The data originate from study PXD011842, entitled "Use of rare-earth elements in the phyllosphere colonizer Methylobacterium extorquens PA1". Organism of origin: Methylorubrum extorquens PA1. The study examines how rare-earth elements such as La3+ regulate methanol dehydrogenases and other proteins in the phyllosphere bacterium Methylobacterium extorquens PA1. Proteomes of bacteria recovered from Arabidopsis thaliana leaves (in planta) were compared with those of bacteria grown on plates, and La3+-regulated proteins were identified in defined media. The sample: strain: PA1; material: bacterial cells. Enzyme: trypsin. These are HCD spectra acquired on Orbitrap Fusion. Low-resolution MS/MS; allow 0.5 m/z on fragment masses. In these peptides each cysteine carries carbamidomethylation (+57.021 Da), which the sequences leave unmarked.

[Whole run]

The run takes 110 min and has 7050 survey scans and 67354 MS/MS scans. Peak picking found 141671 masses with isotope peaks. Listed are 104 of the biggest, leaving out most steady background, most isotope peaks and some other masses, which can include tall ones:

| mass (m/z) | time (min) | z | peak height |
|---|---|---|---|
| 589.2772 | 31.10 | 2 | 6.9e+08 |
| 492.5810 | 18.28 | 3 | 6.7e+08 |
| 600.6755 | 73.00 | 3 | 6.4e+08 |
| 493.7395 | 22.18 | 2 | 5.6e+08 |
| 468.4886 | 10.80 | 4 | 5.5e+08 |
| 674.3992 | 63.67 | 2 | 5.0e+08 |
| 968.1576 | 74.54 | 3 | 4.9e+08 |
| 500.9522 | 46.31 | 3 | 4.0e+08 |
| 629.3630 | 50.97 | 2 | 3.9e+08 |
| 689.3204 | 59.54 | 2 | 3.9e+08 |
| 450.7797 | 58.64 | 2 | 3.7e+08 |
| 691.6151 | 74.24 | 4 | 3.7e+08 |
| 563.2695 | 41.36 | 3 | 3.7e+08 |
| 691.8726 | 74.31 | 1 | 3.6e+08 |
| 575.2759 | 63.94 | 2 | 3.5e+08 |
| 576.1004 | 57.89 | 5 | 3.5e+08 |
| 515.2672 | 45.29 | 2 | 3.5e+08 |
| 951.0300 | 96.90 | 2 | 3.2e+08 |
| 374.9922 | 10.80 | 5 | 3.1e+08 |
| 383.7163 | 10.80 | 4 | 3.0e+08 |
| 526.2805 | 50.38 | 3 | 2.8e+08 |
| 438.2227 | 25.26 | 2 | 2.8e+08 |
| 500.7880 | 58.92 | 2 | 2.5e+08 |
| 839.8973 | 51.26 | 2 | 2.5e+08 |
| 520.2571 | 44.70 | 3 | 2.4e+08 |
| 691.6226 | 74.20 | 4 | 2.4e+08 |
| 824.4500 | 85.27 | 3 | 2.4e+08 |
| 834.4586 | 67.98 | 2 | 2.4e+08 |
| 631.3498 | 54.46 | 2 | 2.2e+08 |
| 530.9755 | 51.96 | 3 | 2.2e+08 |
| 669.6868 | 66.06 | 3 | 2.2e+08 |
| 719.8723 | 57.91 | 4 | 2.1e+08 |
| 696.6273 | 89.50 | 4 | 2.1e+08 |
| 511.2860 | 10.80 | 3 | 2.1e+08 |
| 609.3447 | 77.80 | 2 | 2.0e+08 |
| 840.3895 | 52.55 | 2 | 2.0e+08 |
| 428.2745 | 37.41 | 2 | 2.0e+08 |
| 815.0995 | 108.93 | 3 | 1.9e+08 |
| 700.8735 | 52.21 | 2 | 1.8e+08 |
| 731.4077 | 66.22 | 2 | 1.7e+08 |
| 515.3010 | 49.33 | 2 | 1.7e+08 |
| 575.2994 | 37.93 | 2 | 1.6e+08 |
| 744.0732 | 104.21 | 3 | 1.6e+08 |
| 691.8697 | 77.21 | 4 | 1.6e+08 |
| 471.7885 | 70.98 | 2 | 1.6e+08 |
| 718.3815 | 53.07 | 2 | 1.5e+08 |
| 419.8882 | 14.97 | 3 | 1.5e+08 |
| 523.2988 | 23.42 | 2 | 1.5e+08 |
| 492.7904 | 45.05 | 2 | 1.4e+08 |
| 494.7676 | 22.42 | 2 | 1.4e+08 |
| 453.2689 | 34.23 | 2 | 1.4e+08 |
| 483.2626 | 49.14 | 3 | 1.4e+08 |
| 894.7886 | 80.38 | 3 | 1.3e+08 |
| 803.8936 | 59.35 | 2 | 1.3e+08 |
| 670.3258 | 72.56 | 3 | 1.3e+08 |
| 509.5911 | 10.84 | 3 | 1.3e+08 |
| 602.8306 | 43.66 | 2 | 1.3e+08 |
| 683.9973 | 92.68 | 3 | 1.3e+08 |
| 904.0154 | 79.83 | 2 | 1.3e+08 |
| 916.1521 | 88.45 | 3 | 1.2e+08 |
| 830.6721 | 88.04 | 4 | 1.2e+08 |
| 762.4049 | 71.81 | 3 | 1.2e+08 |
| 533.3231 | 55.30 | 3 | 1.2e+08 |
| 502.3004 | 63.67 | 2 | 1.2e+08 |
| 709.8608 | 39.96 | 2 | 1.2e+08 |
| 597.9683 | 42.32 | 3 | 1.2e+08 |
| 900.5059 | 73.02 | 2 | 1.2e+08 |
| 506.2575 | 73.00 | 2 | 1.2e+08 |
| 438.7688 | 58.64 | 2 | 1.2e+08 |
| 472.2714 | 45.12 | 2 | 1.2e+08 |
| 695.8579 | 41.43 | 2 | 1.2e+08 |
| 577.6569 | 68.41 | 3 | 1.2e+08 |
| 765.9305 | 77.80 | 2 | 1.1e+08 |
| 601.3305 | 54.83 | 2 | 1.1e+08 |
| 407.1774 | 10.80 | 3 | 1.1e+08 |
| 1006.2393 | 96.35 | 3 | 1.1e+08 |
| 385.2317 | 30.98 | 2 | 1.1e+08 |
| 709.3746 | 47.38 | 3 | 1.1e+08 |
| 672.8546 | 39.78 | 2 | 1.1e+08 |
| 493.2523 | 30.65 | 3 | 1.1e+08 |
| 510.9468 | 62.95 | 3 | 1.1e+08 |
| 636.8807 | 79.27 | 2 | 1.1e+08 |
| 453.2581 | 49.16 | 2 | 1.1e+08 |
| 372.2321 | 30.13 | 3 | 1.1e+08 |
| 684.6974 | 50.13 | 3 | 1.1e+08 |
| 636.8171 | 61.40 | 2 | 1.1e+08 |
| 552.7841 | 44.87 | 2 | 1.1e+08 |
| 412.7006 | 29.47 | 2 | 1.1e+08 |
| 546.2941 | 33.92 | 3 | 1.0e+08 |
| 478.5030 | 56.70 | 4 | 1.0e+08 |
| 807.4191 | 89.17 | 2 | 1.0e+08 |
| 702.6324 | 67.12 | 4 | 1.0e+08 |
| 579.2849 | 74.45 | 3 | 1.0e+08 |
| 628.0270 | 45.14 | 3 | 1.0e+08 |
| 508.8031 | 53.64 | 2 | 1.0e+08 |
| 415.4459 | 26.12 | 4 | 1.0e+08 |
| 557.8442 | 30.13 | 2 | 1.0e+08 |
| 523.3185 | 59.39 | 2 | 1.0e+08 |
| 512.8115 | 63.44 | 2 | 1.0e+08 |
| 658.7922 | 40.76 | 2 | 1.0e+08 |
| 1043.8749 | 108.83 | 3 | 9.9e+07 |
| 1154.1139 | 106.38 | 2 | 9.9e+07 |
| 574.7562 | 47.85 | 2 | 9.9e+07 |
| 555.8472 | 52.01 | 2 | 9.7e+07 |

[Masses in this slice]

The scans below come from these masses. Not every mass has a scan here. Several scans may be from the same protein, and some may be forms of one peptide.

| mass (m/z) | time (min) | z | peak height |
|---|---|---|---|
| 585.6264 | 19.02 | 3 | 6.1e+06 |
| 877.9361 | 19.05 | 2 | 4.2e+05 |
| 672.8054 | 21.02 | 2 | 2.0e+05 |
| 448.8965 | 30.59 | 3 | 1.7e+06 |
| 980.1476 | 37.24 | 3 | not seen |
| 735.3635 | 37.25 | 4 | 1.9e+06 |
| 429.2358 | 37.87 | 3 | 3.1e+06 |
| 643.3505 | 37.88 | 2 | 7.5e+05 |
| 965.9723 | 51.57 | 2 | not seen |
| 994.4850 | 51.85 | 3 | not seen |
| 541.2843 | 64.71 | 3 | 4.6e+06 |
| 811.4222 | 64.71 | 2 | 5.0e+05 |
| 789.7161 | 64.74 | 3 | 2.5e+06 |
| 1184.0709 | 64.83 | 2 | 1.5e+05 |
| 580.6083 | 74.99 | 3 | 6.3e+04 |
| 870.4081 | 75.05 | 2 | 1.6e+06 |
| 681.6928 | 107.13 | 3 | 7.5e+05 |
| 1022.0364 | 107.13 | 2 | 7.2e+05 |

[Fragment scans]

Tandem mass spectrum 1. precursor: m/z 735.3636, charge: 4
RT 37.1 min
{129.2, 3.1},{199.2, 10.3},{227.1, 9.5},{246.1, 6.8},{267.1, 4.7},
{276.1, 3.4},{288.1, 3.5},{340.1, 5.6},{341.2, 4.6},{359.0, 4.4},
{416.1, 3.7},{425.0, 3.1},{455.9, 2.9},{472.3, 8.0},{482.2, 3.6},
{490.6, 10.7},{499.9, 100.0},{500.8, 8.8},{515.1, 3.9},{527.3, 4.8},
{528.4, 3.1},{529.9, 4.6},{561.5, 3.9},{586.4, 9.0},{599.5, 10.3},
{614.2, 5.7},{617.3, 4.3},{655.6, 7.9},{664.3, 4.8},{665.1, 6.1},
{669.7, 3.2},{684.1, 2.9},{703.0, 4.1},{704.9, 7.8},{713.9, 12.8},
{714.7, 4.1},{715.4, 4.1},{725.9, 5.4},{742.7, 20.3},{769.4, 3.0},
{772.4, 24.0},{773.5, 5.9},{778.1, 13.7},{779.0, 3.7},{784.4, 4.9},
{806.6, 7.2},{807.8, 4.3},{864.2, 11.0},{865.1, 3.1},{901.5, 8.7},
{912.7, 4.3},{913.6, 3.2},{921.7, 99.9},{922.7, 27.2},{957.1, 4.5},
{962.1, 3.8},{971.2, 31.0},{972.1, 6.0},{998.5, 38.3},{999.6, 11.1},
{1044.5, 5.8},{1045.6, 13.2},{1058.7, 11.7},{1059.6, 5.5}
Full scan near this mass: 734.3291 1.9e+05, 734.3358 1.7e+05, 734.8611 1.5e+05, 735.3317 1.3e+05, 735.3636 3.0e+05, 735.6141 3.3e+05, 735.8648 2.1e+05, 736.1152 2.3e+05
Marked peaks: 246.1: y2; 472.3: y4; 586.4: y5; 715.4: y6; 772.4: y7; 901.5: y8; 998.5: y9; 499.9: y9²⁺; 599.5: b5; 1058.7: b9; 529.9: b9²⁺; 713.9: b13²⁺; 778.1: b15²⁺; 864.2: b17²⁺; 921.7: b18²⁺; 971.2: b19²⁺; 773.5: y7 M+1; 999.6: y9 M+1; 1059.6: b9 M+1
Sequences that fit:
1. VLRTEPPQHPATVGAGDDVPEGENPEAR [very high, 99%]
From: NADH-quinone oxidoreductase, E subunit (Mchl_1210, B7KQ62, Methylorubrum extorquens)

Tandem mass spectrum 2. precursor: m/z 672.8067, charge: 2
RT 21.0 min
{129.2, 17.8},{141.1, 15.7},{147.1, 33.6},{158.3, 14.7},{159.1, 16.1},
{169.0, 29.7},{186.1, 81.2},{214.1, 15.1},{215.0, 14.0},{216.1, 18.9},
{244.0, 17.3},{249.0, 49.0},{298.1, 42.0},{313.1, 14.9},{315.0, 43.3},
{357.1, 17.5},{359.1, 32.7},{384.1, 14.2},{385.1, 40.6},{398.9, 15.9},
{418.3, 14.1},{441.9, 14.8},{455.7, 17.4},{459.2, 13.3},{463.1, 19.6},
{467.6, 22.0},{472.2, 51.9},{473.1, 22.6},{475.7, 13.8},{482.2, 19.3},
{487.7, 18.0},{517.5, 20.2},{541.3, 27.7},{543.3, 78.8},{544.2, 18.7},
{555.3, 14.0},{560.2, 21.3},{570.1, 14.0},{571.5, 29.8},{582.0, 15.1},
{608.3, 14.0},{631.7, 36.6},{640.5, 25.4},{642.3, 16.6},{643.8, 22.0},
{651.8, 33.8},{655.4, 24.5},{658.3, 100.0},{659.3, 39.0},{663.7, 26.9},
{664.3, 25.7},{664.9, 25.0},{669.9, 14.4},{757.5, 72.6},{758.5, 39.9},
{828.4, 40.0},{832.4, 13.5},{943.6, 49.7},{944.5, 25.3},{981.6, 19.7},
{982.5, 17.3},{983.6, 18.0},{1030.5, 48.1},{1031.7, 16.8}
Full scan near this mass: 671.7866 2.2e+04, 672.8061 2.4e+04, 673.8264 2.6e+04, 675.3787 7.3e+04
Marked peaks: 472.2: y4; 543.3: y5; 658.3: y6; 757.5: y7; 828.4: y8; 943.6: y9; 1030.5: y10; 186.1: b2; 315.0: b3; 169.0: b2-NH3; 298.1: b3-NH3; 384.1: b4-H2O; 385.1: b4-NH3; 570.1: b6-H2O; 663.7: prec-H2O²⁺; 473.1: y4 M+1; 544.2: y5 M+1; 659.3: y6 M+1; 758.5: y7 M+1; 944.5: y9 M+1; 1031.7: y10 M+1
Sequences that fit:
1. ANESN(+0.98)AVDAPAER [very high, 99%]
From: NADH-quinone oxidoreductase, E subunit (Mchl_1210, B7KQ62, Methylorubrum extorquens)

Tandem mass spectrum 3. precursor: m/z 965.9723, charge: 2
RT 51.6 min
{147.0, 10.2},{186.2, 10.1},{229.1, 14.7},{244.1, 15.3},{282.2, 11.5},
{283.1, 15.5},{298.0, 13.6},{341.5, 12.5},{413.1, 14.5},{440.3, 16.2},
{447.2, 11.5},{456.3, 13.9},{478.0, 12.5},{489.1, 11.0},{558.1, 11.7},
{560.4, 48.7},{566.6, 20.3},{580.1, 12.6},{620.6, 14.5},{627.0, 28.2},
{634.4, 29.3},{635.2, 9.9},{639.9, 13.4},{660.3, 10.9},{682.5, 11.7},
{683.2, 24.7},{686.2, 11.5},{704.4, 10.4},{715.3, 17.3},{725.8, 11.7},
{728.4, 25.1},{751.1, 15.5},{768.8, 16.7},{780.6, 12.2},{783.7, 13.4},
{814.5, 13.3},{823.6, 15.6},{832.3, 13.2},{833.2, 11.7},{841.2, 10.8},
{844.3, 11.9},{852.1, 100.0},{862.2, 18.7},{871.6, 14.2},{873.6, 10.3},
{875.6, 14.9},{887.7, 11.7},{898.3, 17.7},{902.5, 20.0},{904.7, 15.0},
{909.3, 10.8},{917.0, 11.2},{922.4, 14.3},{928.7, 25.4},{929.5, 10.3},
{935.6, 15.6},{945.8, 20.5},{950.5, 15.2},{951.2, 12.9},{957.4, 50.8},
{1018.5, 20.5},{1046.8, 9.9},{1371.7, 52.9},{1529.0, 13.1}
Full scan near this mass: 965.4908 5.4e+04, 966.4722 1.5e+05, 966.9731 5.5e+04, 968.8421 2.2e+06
Marked peaks: 447.2: y5; 560.4: y6; 1018.5: y11; 852.1: y16²⁺; 229.1: b2; 814.5: b6; 1371.7: b12; 928.7: b17²⁺; 957.4: prec-H2O²⁺
Sequences that fit:
1. IDRENWVGQASDLAGSRG [high, 90%]
From: NADH-quinone oxidoreductase, E subunit (Mchl_1210, B7KQ62, Methylorubrum extorquens)

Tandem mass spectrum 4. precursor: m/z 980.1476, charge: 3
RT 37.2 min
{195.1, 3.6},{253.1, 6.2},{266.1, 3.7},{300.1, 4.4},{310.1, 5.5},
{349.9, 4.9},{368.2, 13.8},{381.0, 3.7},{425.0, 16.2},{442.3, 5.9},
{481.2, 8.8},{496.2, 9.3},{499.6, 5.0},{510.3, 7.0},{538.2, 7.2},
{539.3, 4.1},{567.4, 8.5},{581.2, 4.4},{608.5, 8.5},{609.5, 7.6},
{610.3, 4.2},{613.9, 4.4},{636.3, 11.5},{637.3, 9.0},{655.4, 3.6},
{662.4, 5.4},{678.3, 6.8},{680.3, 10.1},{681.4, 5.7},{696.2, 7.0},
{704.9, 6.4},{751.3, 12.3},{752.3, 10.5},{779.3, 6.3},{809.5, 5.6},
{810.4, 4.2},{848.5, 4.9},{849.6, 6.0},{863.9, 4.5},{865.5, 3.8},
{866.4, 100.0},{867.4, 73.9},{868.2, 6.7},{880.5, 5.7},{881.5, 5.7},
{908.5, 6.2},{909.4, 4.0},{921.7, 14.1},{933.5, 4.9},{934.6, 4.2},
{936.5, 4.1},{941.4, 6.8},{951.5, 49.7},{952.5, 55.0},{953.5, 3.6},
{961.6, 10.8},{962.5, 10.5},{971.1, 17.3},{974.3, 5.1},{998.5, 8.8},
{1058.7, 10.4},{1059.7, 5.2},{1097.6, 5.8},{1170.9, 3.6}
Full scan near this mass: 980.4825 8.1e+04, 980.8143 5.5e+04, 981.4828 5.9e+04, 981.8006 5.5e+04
Same neutral mass as scan 1, at another charge and at about the same time. The peaks in common include scan 1's b9, b19²⁺ and y9.
Marked peaks: 998.5: y9; 1097.6: y10; 1058.7: b9; 613.9: b11²⁺; 971.1: b19²⁺; 680.3: b20³⁺; 921.7: b18²⁺ or b8; 1059.7: b9 M+1
Sequences that fit:
1. VLRTEPPQHPATVGAGDDVPEGENPEAR [high, 90%]
From: NADH-quinone oxidoreductase, E subunit (Mchl_1210, B7KQ62, Methylorubrum extorquens)

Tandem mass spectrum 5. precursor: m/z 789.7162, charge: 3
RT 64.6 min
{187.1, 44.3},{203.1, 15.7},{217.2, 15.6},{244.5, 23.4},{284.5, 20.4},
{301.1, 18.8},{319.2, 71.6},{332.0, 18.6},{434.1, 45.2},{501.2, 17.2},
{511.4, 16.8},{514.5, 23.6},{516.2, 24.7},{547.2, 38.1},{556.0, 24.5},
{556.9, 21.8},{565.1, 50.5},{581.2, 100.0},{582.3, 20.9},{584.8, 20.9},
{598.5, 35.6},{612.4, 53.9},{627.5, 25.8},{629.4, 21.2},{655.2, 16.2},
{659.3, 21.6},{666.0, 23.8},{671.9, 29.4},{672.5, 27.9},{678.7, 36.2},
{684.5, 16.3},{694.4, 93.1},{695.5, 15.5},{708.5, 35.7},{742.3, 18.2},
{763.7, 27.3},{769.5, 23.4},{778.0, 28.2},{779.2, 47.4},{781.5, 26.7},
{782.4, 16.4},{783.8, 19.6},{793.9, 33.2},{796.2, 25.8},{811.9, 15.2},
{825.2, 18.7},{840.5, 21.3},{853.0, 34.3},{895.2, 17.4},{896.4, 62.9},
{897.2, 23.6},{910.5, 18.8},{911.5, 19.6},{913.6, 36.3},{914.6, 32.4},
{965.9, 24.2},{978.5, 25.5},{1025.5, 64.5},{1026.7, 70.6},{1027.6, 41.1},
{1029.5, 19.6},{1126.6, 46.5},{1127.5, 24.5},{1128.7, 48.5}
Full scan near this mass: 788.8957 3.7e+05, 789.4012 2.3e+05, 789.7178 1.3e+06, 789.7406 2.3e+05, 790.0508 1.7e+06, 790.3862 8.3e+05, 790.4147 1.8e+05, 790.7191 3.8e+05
Marked peaks: 319.2: y3; 434.1: y4; 581.2: y5; 694.4: y6; 781.5: y7; 910.5: y8; 1025.5: y9; 1126.6: y10; 187.1: b2; 913.6: b9; 514.5: b10²⁺; 1128.7: b11; 565.1: b11²⁺; 671.9: b13²⁺; 793.9: b15²⁺; 301.1: y3-H2O; 556.0: b11-H2O²⁺; 783.8: prec-H2O³⁺; 582.3: y5 M+1; 695.5: y6 M+1; 782.4: y7 M+1; 1127.5: y10 M+1
Sequences that fit:
1. VSSEPKDAVNTLTDESLFDGSR [very high, 99%]
From: NADH-quinone oxidoreductase, E subunit (Mchl_1210, B7KQ62, Methylorubrum extorquens)

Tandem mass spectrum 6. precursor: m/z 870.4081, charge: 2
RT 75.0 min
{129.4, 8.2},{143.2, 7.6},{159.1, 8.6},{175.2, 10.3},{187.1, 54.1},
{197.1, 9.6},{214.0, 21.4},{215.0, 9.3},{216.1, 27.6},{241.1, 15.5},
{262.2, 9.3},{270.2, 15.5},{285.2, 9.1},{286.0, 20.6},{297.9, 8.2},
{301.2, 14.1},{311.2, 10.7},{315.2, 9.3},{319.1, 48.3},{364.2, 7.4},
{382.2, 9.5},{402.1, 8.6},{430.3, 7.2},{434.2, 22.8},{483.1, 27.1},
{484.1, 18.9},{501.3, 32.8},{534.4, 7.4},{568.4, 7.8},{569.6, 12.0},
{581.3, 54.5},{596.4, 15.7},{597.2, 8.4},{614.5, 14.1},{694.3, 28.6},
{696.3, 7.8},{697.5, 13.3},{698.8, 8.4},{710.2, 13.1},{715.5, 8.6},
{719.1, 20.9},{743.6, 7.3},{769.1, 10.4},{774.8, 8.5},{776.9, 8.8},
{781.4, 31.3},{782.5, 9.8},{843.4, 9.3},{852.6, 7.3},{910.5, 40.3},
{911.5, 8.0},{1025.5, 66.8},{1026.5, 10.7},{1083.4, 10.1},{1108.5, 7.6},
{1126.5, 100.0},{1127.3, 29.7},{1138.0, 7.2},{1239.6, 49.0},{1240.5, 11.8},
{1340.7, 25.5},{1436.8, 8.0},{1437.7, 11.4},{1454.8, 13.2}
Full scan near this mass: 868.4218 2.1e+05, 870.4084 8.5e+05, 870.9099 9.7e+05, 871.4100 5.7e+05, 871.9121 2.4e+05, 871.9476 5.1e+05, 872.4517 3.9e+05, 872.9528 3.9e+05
Against scan 5, this peptide measures about 627.33 Da lighter. Shared peaks include that scan's y3, y4, y5, y6, y7, y8, y9 and y10. Shifted by that mass: that scan's b9 to 286.0 (b3 here), b11 to 501.3 (b5 here).
Marked peaks: 175.2: y1; 262.2: y2; 319.1: y3; 434.2: y4; 581.3: y5; 694.3: y6; 781.4: y7; 910.5: y8; 1025.5: y9; 1126.5: y10; 1239.6: y11; 1340.7: y12; 1454.8: y13; 187.1: b2; 286.0: b3; 501.3: b5; 614.5: b6; 715.5: b7; 301.2: y3-H2O; 1108.5: y10-H2O; 1436.8: y13-H2O; 1437.7: y13-NH3; 382.2: b4-H2O; 596.4: b6-H2O; 697.5: b7-H2O; 159.1: a2; 782.5: y7 M+1; 911.5: y8 M+1; 1026.5: y9 M+1; 1127.3: y10 M+1; 1240.5: y11 M+1
Sequences that fit:
1. DAVNTLTDESLFDGSR [very high, 99%]
From: NADH-quinone oxidoreductase, E subunit (Mchl_1210, B7KQ62, Methylorubrum extorquens)

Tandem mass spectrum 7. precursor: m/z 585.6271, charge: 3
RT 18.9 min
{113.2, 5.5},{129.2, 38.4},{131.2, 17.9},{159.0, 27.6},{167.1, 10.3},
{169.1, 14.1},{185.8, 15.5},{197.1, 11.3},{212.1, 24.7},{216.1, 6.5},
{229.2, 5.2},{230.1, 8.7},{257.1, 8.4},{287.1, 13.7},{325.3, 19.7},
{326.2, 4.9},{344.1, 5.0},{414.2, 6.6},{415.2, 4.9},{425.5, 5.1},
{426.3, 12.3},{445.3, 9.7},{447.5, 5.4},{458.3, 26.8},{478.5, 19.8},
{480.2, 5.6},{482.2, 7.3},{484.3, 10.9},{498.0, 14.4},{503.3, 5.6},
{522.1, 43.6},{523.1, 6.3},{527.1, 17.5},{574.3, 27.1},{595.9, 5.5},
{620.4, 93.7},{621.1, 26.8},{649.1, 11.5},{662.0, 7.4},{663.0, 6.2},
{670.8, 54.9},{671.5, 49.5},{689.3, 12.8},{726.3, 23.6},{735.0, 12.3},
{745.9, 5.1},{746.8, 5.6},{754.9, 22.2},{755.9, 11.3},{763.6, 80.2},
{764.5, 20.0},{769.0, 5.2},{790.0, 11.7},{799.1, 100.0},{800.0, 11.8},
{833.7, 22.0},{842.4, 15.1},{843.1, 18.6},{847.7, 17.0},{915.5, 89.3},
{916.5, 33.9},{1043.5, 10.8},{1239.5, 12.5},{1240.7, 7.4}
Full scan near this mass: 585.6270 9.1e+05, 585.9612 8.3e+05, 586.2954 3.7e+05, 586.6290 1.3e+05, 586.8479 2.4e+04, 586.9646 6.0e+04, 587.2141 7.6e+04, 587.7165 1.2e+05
Marked peaks: 445.3: y4; 574.3: y5; 689.3: y6; 915.5: y8; 458.3: y8²⁺; 1043.5: y9; 522.1: y9²⁺; 1239.5: y11; 620.4: y11²⁺; 414.2: y11³⁺; 670.8: y12²⁺; 735.0: y13²⁺; 763.6: y14²⁺; 799.1: y15²⁺; 842.4: y16²⁺; 159.0: b2; 230.1: b3; 287.1: b4; 229.2: y2-NH3; 662.0: y12-H2O²⁺; 790.0: y15-H2O²⁺; 212.1: b3-H2O; 131.2: a2; 916.5: y8 M+1
Sequences that fit:
1. ASAGQTPVKPEDEAQAR [very high, 99%]
From: NADH-quinone oxidoreductase, E subunit (Mchl_1210, B7KQ62, Methylorubrum extorquens)

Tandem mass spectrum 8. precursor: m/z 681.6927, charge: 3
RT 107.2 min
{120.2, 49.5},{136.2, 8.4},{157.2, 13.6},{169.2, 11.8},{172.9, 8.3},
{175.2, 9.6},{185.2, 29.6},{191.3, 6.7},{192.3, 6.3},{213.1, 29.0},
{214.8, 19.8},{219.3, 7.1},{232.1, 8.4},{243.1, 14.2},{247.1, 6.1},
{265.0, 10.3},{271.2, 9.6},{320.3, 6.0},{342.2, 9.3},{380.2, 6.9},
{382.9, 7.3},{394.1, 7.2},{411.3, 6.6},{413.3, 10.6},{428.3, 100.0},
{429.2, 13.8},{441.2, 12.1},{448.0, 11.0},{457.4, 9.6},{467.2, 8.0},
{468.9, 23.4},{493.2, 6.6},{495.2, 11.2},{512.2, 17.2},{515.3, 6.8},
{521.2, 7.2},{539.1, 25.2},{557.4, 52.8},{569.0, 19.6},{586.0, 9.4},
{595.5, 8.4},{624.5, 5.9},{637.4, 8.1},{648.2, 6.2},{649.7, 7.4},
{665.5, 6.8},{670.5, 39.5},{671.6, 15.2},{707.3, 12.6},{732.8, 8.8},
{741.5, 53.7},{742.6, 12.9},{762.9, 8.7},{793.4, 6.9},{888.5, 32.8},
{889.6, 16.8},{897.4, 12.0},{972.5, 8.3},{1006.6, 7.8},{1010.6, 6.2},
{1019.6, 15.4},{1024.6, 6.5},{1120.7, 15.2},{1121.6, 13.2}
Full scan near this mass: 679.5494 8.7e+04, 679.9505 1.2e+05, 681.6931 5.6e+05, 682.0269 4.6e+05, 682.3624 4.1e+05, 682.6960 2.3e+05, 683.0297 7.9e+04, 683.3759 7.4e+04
Marked peaks: 175.2: y1; 232.1: y2; 428.3: y4; 214.8: y4²⁺; 557.4: y5; 670.5: y6; 741.5: y7; 888.5: y8; 1019.6: y9; 1120.7: y10; 972.5: y17²⁺; 213.1: b2; 342.2: b3; 441.2: b4; 512.2: b5; 1024.6: b9; 157.2: y1-H2O; 411.3: y4-NH3; 1006.6: b9-H2O; 185.2: a2; 413.3: a4; 120.2: imm. F; 136.2: imm. Y; 429.2: y4 M+1; 671.6: y6 M+1; 742.6: y7 M+1; 889.6: y8 M+1; 1121.6: y10 M+1
Sequences that fit:
1. VLEVATFYTMFALEPVGR [very high, 99%]
From: NADH-quinone oxidoreductase, E subunit (Mchl_1210, B7KQ62, Methylorubrum extorquens)

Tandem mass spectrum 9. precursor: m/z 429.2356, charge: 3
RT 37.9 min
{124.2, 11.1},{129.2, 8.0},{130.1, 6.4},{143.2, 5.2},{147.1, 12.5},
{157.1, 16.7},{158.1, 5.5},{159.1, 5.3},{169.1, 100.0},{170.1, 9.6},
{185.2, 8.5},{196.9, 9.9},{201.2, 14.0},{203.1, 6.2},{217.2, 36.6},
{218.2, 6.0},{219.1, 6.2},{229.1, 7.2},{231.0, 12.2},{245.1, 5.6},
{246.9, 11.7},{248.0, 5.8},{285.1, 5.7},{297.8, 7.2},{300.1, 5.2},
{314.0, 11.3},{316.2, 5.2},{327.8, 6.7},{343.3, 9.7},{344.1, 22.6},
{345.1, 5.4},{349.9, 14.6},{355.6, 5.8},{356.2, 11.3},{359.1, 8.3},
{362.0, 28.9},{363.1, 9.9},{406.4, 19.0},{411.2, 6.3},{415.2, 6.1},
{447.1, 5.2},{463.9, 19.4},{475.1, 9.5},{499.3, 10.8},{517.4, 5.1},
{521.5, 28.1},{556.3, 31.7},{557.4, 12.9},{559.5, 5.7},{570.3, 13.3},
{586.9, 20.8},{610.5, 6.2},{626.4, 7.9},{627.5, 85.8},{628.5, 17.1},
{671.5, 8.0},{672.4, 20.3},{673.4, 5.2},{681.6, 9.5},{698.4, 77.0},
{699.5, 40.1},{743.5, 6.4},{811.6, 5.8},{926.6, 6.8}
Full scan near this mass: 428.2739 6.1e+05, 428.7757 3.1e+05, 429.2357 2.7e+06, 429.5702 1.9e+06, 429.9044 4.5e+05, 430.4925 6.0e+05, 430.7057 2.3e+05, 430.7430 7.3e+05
Marked peaks: 147.1: y1; 343.3: y3; 499.3: y4; 556.3: y5; 627.5: y6; 698.4: y7; 349.9: y7²⁺; 811.6: y8; 406.4: y8²⁺; 926.6: y9; 521.5: y10²⁺; 586.9: y11²⁺; 245.1: b2; 475.1: b4; 217.2: a2; 570.3: b5-H2O or b11²⁺; 557.4: y5 M+1; 628.5: y6 M+1; 699.5: y7 M+1
Sequences that fit:
1. LMDDLAAGRPVK [very high, 99%]
From: NADH-quinone oxidoreductase, E subunit (Mchl_1210, B7KQ62, Methylorubrum extorquens)

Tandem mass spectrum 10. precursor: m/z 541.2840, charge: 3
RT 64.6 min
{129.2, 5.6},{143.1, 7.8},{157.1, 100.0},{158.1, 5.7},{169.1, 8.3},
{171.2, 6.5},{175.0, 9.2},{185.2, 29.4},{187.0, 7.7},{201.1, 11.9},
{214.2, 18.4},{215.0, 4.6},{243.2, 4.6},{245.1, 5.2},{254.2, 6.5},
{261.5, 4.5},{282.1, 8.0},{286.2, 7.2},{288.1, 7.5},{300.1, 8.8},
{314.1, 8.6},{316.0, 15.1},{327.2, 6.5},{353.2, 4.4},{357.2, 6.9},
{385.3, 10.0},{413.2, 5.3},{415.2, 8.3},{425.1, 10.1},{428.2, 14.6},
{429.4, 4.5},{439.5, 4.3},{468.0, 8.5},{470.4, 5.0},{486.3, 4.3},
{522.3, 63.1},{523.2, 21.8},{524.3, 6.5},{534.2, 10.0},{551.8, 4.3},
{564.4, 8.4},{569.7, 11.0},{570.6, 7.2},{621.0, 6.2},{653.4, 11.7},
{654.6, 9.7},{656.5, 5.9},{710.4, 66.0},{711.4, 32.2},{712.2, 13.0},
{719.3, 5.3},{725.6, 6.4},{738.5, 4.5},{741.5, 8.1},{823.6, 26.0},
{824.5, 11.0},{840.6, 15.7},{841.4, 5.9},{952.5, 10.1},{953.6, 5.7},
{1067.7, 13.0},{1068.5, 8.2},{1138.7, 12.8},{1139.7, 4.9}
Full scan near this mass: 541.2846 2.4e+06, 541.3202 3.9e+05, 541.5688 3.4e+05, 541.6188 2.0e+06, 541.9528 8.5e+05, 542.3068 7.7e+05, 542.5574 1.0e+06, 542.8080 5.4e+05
Marked peaks: 175.0: y1; 288.1: y2; 522.3: y4; 653.4: y5; 710.4: y6; 823.6: y7; 952.5: y8; 1067.7: y9; 534.2: y9²⁺; 1138.7: y10; 569.7: y10²⁺; 719.3: y13²⁺; 185.2: b2; 385.3: b4; 468.0: y8-H2O²⁺; 286.2: a3; 157.1: y1-H2O or a2; 523.2: y4 M+1; 711.4: y6 M+1; 824.5: y7 M+1; 953.6: y8 M+1; 1068.5: y9 M+1; 1139.7: y10 M+1
Sequences that fit:
1. AIEAVADELGMPHIR [very high, 99%]
From: NADH-quinone oxidoreductase, E subunit (Mchl_1210, B7KQ62, Methylorubrum extorquens)

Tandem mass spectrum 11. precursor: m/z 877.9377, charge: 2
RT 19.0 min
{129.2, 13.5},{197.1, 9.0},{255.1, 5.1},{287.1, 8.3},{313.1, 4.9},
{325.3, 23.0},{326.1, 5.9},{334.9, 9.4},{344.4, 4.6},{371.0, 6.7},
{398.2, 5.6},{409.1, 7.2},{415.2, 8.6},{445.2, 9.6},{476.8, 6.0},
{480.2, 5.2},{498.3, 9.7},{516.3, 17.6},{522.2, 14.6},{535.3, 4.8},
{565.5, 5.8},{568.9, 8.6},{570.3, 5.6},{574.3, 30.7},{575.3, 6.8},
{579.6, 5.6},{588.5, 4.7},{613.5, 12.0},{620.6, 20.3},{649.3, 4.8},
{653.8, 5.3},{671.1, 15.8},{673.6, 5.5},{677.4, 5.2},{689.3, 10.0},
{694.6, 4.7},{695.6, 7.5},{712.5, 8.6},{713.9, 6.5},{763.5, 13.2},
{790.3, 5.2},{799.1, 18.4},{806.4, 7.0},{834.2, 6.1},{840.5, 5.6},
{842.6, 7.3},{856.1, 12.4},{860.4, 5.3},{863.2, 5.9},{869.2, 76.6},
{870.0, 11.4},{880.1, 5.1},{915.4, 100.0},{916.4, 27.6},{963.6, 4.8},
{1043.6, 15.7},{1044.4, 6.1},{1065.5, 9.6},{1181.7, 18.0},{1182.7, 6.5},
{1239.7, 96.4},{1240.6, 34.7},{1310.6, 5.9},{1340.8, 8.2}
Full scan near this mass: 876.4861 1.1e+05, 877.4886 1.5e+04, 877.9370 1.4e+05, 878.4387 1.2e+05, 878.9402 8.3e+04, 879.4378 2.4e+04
The same neutral mass as scan 7, at another charge and at about the same time. The peaks in common include that scan's y9, y9²⁺, y11, y11²⁺, y12²⁺, y14²⁺, y15²⁺ and y16²⁺.
Marked peaks: 445.2: y4; 574.3: y5; 689.3: y6; 915.4: y8; 1043.6: y9; 522.2: y9²⁺; 1239.7: y11; 620.6: y11²⁺; 1340.8: y12; 671.1: y12²⁺; 763.5: y14²⁺; 799.1: y15²⁺; 842.6: y16²⁺; 287.1: b4; 415.2: b5; 516.3: b6; 712.5: b8; 840.5: b9; 1181.7: b12; 1310.6: b13; 398.2: b5-NH3; 498.3: b6-H2O; 869.2: prec-H2O²⁺; 575.3: y5 M+1; 916.4: y8 M+1; 1182.7: b12 M+1; 1240.6: y11 M+1
Sequences that fit:
1. ASAGQTPVKPEDEAQAR [very high, 99%]
From: NADH-quinone oxidoreductase, E subunit (Mchl_1210, B7KQ62, Methylorubrum extorquens)

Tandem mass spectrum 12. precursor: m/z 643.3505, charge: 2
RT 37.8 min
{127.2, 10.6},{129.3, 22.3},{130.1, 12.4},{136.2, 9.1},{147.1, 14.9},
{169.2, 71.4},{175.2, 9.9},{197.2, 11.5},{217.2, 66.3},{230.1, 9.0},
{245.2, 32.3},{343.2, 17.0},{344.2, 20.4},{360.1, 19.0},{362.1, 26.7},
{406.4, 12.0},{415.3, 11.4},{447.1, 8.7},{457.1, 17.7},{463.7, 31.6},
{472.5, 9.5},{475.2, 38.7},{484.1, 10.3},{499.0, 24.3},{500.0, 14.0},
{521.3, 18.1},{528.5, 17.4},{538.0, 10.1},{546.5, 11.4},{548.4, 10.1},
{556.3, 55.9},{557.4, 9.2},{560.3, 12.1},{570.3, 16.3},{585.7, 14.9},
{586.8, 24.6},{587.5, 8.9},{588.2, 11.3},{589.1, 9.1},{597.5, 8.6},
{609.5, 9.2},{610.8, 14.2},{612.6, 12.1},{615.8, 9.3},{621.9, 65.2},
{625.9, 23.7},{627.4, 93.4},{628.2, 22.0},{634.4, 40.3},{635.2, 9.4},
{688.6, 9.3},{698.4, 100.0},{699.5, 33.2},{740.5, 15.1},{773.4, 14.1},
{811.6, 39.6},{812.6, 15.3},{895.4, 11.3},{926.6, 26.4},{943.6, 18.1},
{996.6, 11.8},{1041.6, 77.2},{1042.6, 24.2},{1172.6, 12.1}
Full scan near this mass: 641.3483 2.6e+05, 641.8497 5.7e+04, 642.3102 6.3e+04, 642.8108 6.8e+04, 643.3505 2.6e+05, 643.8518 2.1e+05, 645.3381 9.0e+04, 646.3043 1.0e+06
The same neutral mass as scan 9, at another charge and at about the same time. Recurring here: scan 9's y3, y5, y6, y7, y8, y8²⁺, y9 and y11²⁺.
Marked peaks: 147.1: y1; 343.2: y3; 556.3: y5; 627.4: y6; 698.4: y7; 811.6: y8; 406.4: y8²⁺; 926.6: y9; 463.7: y9²⁺; 1041.6: y10; 1172.6: y11; 586.8: y11²⁺; 245.2: b2; 360.1: b3; 475.2: b4; 588.2: b5; 943.6: b9; 570.3: b5-H2O; 217.2: a2; 447.1: a4; 560.3: a5; 634.4: prec-H2O²⁺; 557.4: y5 M+1; 699.5: y7 M+1; 812.6: y8 M+1; 1042.6: y10 M+1
Sequences that fit:
1. LMDDLAAGRPVK [very high, 99%]
From: NADH-quinone oxidoreductase, E subunit (Mchl_1210, B7KQ62, Methylorubrum extorquens)

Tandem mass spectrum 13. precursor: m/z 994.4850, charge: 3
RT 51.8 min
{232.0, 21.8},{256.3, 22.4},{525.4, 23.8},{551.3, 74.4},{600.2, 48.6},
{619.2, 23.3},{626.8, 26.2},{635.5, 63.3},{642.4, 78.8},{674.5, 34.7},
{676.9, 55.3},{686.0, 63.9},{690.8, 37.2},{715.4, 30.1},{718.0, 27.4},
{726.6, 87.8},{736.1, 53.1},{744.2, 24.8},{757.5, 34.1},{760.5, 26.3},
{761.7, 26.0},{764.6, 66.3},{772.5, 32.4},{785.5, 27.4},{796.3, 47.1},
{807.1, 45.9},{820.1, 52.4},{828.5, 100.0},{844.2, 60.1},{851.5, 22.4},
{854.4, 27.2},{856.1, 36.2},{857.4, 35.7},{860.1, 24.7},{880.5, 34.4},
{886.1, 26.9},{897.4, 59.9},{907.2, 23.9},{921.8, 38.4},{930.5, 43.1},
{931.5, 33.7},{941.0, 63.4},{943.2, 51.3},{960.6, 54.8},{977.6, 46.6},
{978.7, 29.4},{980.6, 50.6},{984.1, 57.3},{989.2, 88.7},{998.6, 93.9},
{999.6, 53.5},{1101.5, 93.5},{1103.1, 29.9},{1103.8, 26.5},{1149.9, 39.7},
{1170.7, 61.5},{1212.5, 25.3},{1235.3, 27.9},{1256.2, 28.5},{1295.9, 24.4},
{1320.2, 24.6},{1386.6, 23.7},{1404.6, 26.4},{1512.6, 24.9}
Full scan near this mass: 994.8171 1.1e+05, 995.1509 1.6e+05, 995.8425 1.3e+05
Against scan 1, this peptide measures about 43.01 Da heavier. The peaks in common include scan 1's y6, y7 and y9. Moved by the same mass, divided by the ion's charge: that scan's b5 to 642.4, b9 to 1101.5, b9²⁺ to 551.3, b18²⁺ to 943.2.
Marked peaks: 715.4: y6; 772.5: y7; 998.6: y9; 1212.5: y11; 1512.6: y15; 941.0: y19²⁺; 1170.7: y23²⁺; 1235.3: y24²⁺; 256.3: b2; 642.4: b5; 1101.5: b9; 551.3: b9²⁺; 600.2: b10²⁺; 635.5: b11²⁺; 686.0: b12²⁺; 943.2: b18²⁺; 1404.6: b27²⁺; 999.6: y9 M+1
Sequences that fit:
1. (+43.01)-VLRTEPPQHPATVGAGDDVPEGENPEAR [moderate, 75%]
From: NADH-quinone oxidoreductase, E subunit (Mchl_1210, B7KQ62, Methylorubrum extorquens), if the peptide is right

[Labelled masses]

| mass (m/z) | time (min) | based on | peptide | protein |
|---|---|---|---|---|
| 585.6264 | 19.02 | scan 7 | ASAGQTPVKPEDEAQAR | NADH-quinone oxidoreductase, E subunit (B7KQ62) |
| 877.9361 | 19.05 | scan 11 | ASAGQTPVKPEDEAQAR | NADH-quinone oxidoreductase, E subunit (B7KQ62) |
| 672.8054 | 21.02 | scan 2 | ANESN(+0.98)AVDAPAER | NADH-quinone oxidoreductase, E subunit (B7KQ62) |
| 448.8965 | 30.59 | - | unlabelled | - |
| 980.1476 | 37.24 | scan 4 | VLRTEPPQHPATVGAGDDVPEGENPEAR | NADH-quinone oxidoreductase, E subunit (B7KQ62) |
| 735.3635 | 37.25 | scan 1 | VLRTEPPQHPATVGAGDDVPEGENPEAR | NADH-quinone oxidoreductase, E subunit (B7KQ62) |
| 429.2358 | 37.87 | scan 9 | LMDDLAAGRPVK | NADH-quinone oxidoreductase, E subunit (B7KQ62) |
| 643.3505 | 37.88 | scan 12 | LMDDLAAGRPVK | NADH-quinone oxidoreductase, E subunit (B7KQ62) |
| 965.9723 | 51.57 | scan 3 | IDRENWVGQASDLAGSRG | NADH-quinone oxidoreductase, E subunit (B7KQ62) |
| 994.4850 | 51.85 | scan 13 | (+43.01)-VLRTEPPQHPATVGAGDDVPEGENPEAR (uncertain) | NADH-quinone oxidoreductase, E subunit (B7KQ62), if the peptide is right |
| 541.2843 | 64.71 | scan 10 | AIEAVADELGMPHIR | NADH-quinone oxidoreductase, E subunit (B7KQ62) |
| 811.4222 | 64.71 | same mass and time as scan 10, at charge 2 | AIEAVADELGMPHIR | NADH-quinone oxidoreductase, E subunit (B7KQ62) |
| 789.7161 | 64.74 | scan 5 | VSSEPKDAVNTLTDESLFDGSR | NADH-quinone oxidoreductase, E subunit (B7KQ62) |
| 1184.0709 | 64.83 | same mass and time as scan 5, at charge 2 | VSSEPKDAVNTLTDESLFDGSR | NADH-quinone oxidoreductase, E subunit (B7KQ62) |
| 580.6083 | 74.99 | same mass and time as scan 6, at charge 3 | DAVNTLTDESLFDGSR | NADH-quinone oxidoreductase, E subunit (B7KQ62) |
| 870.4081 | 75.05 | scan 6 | DAVNTLTDESLFDGSR | NADH-quinone oxidoreductase, E subunit (B7KQ62) |
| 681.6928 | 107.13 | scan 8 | VLEVATFYTMFALEPVGR | NADH-quinone oxidoreductase, E subunit (B7KQ62) |
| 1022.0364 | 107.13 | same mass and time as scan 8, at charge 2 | VLEVATFYTMFALEPVGR | NADH-quinone oxidoreductase, E subunit (B7KQ62) |

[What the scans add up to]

- Scans 1, 2, 3, 4, 5, 6, 7, 8, 9, 10, 11 and 12: 9 peptides of NADH-quinone oxidoreductase, E subunit (Mchl_1210, B7KQ62, Methylorubrum extorquens). These scans cover residues 61-93, 167-178, 186-207, 254-283, 300-327 and 395-412 of its 412 residues. Scan 13 may belong here too.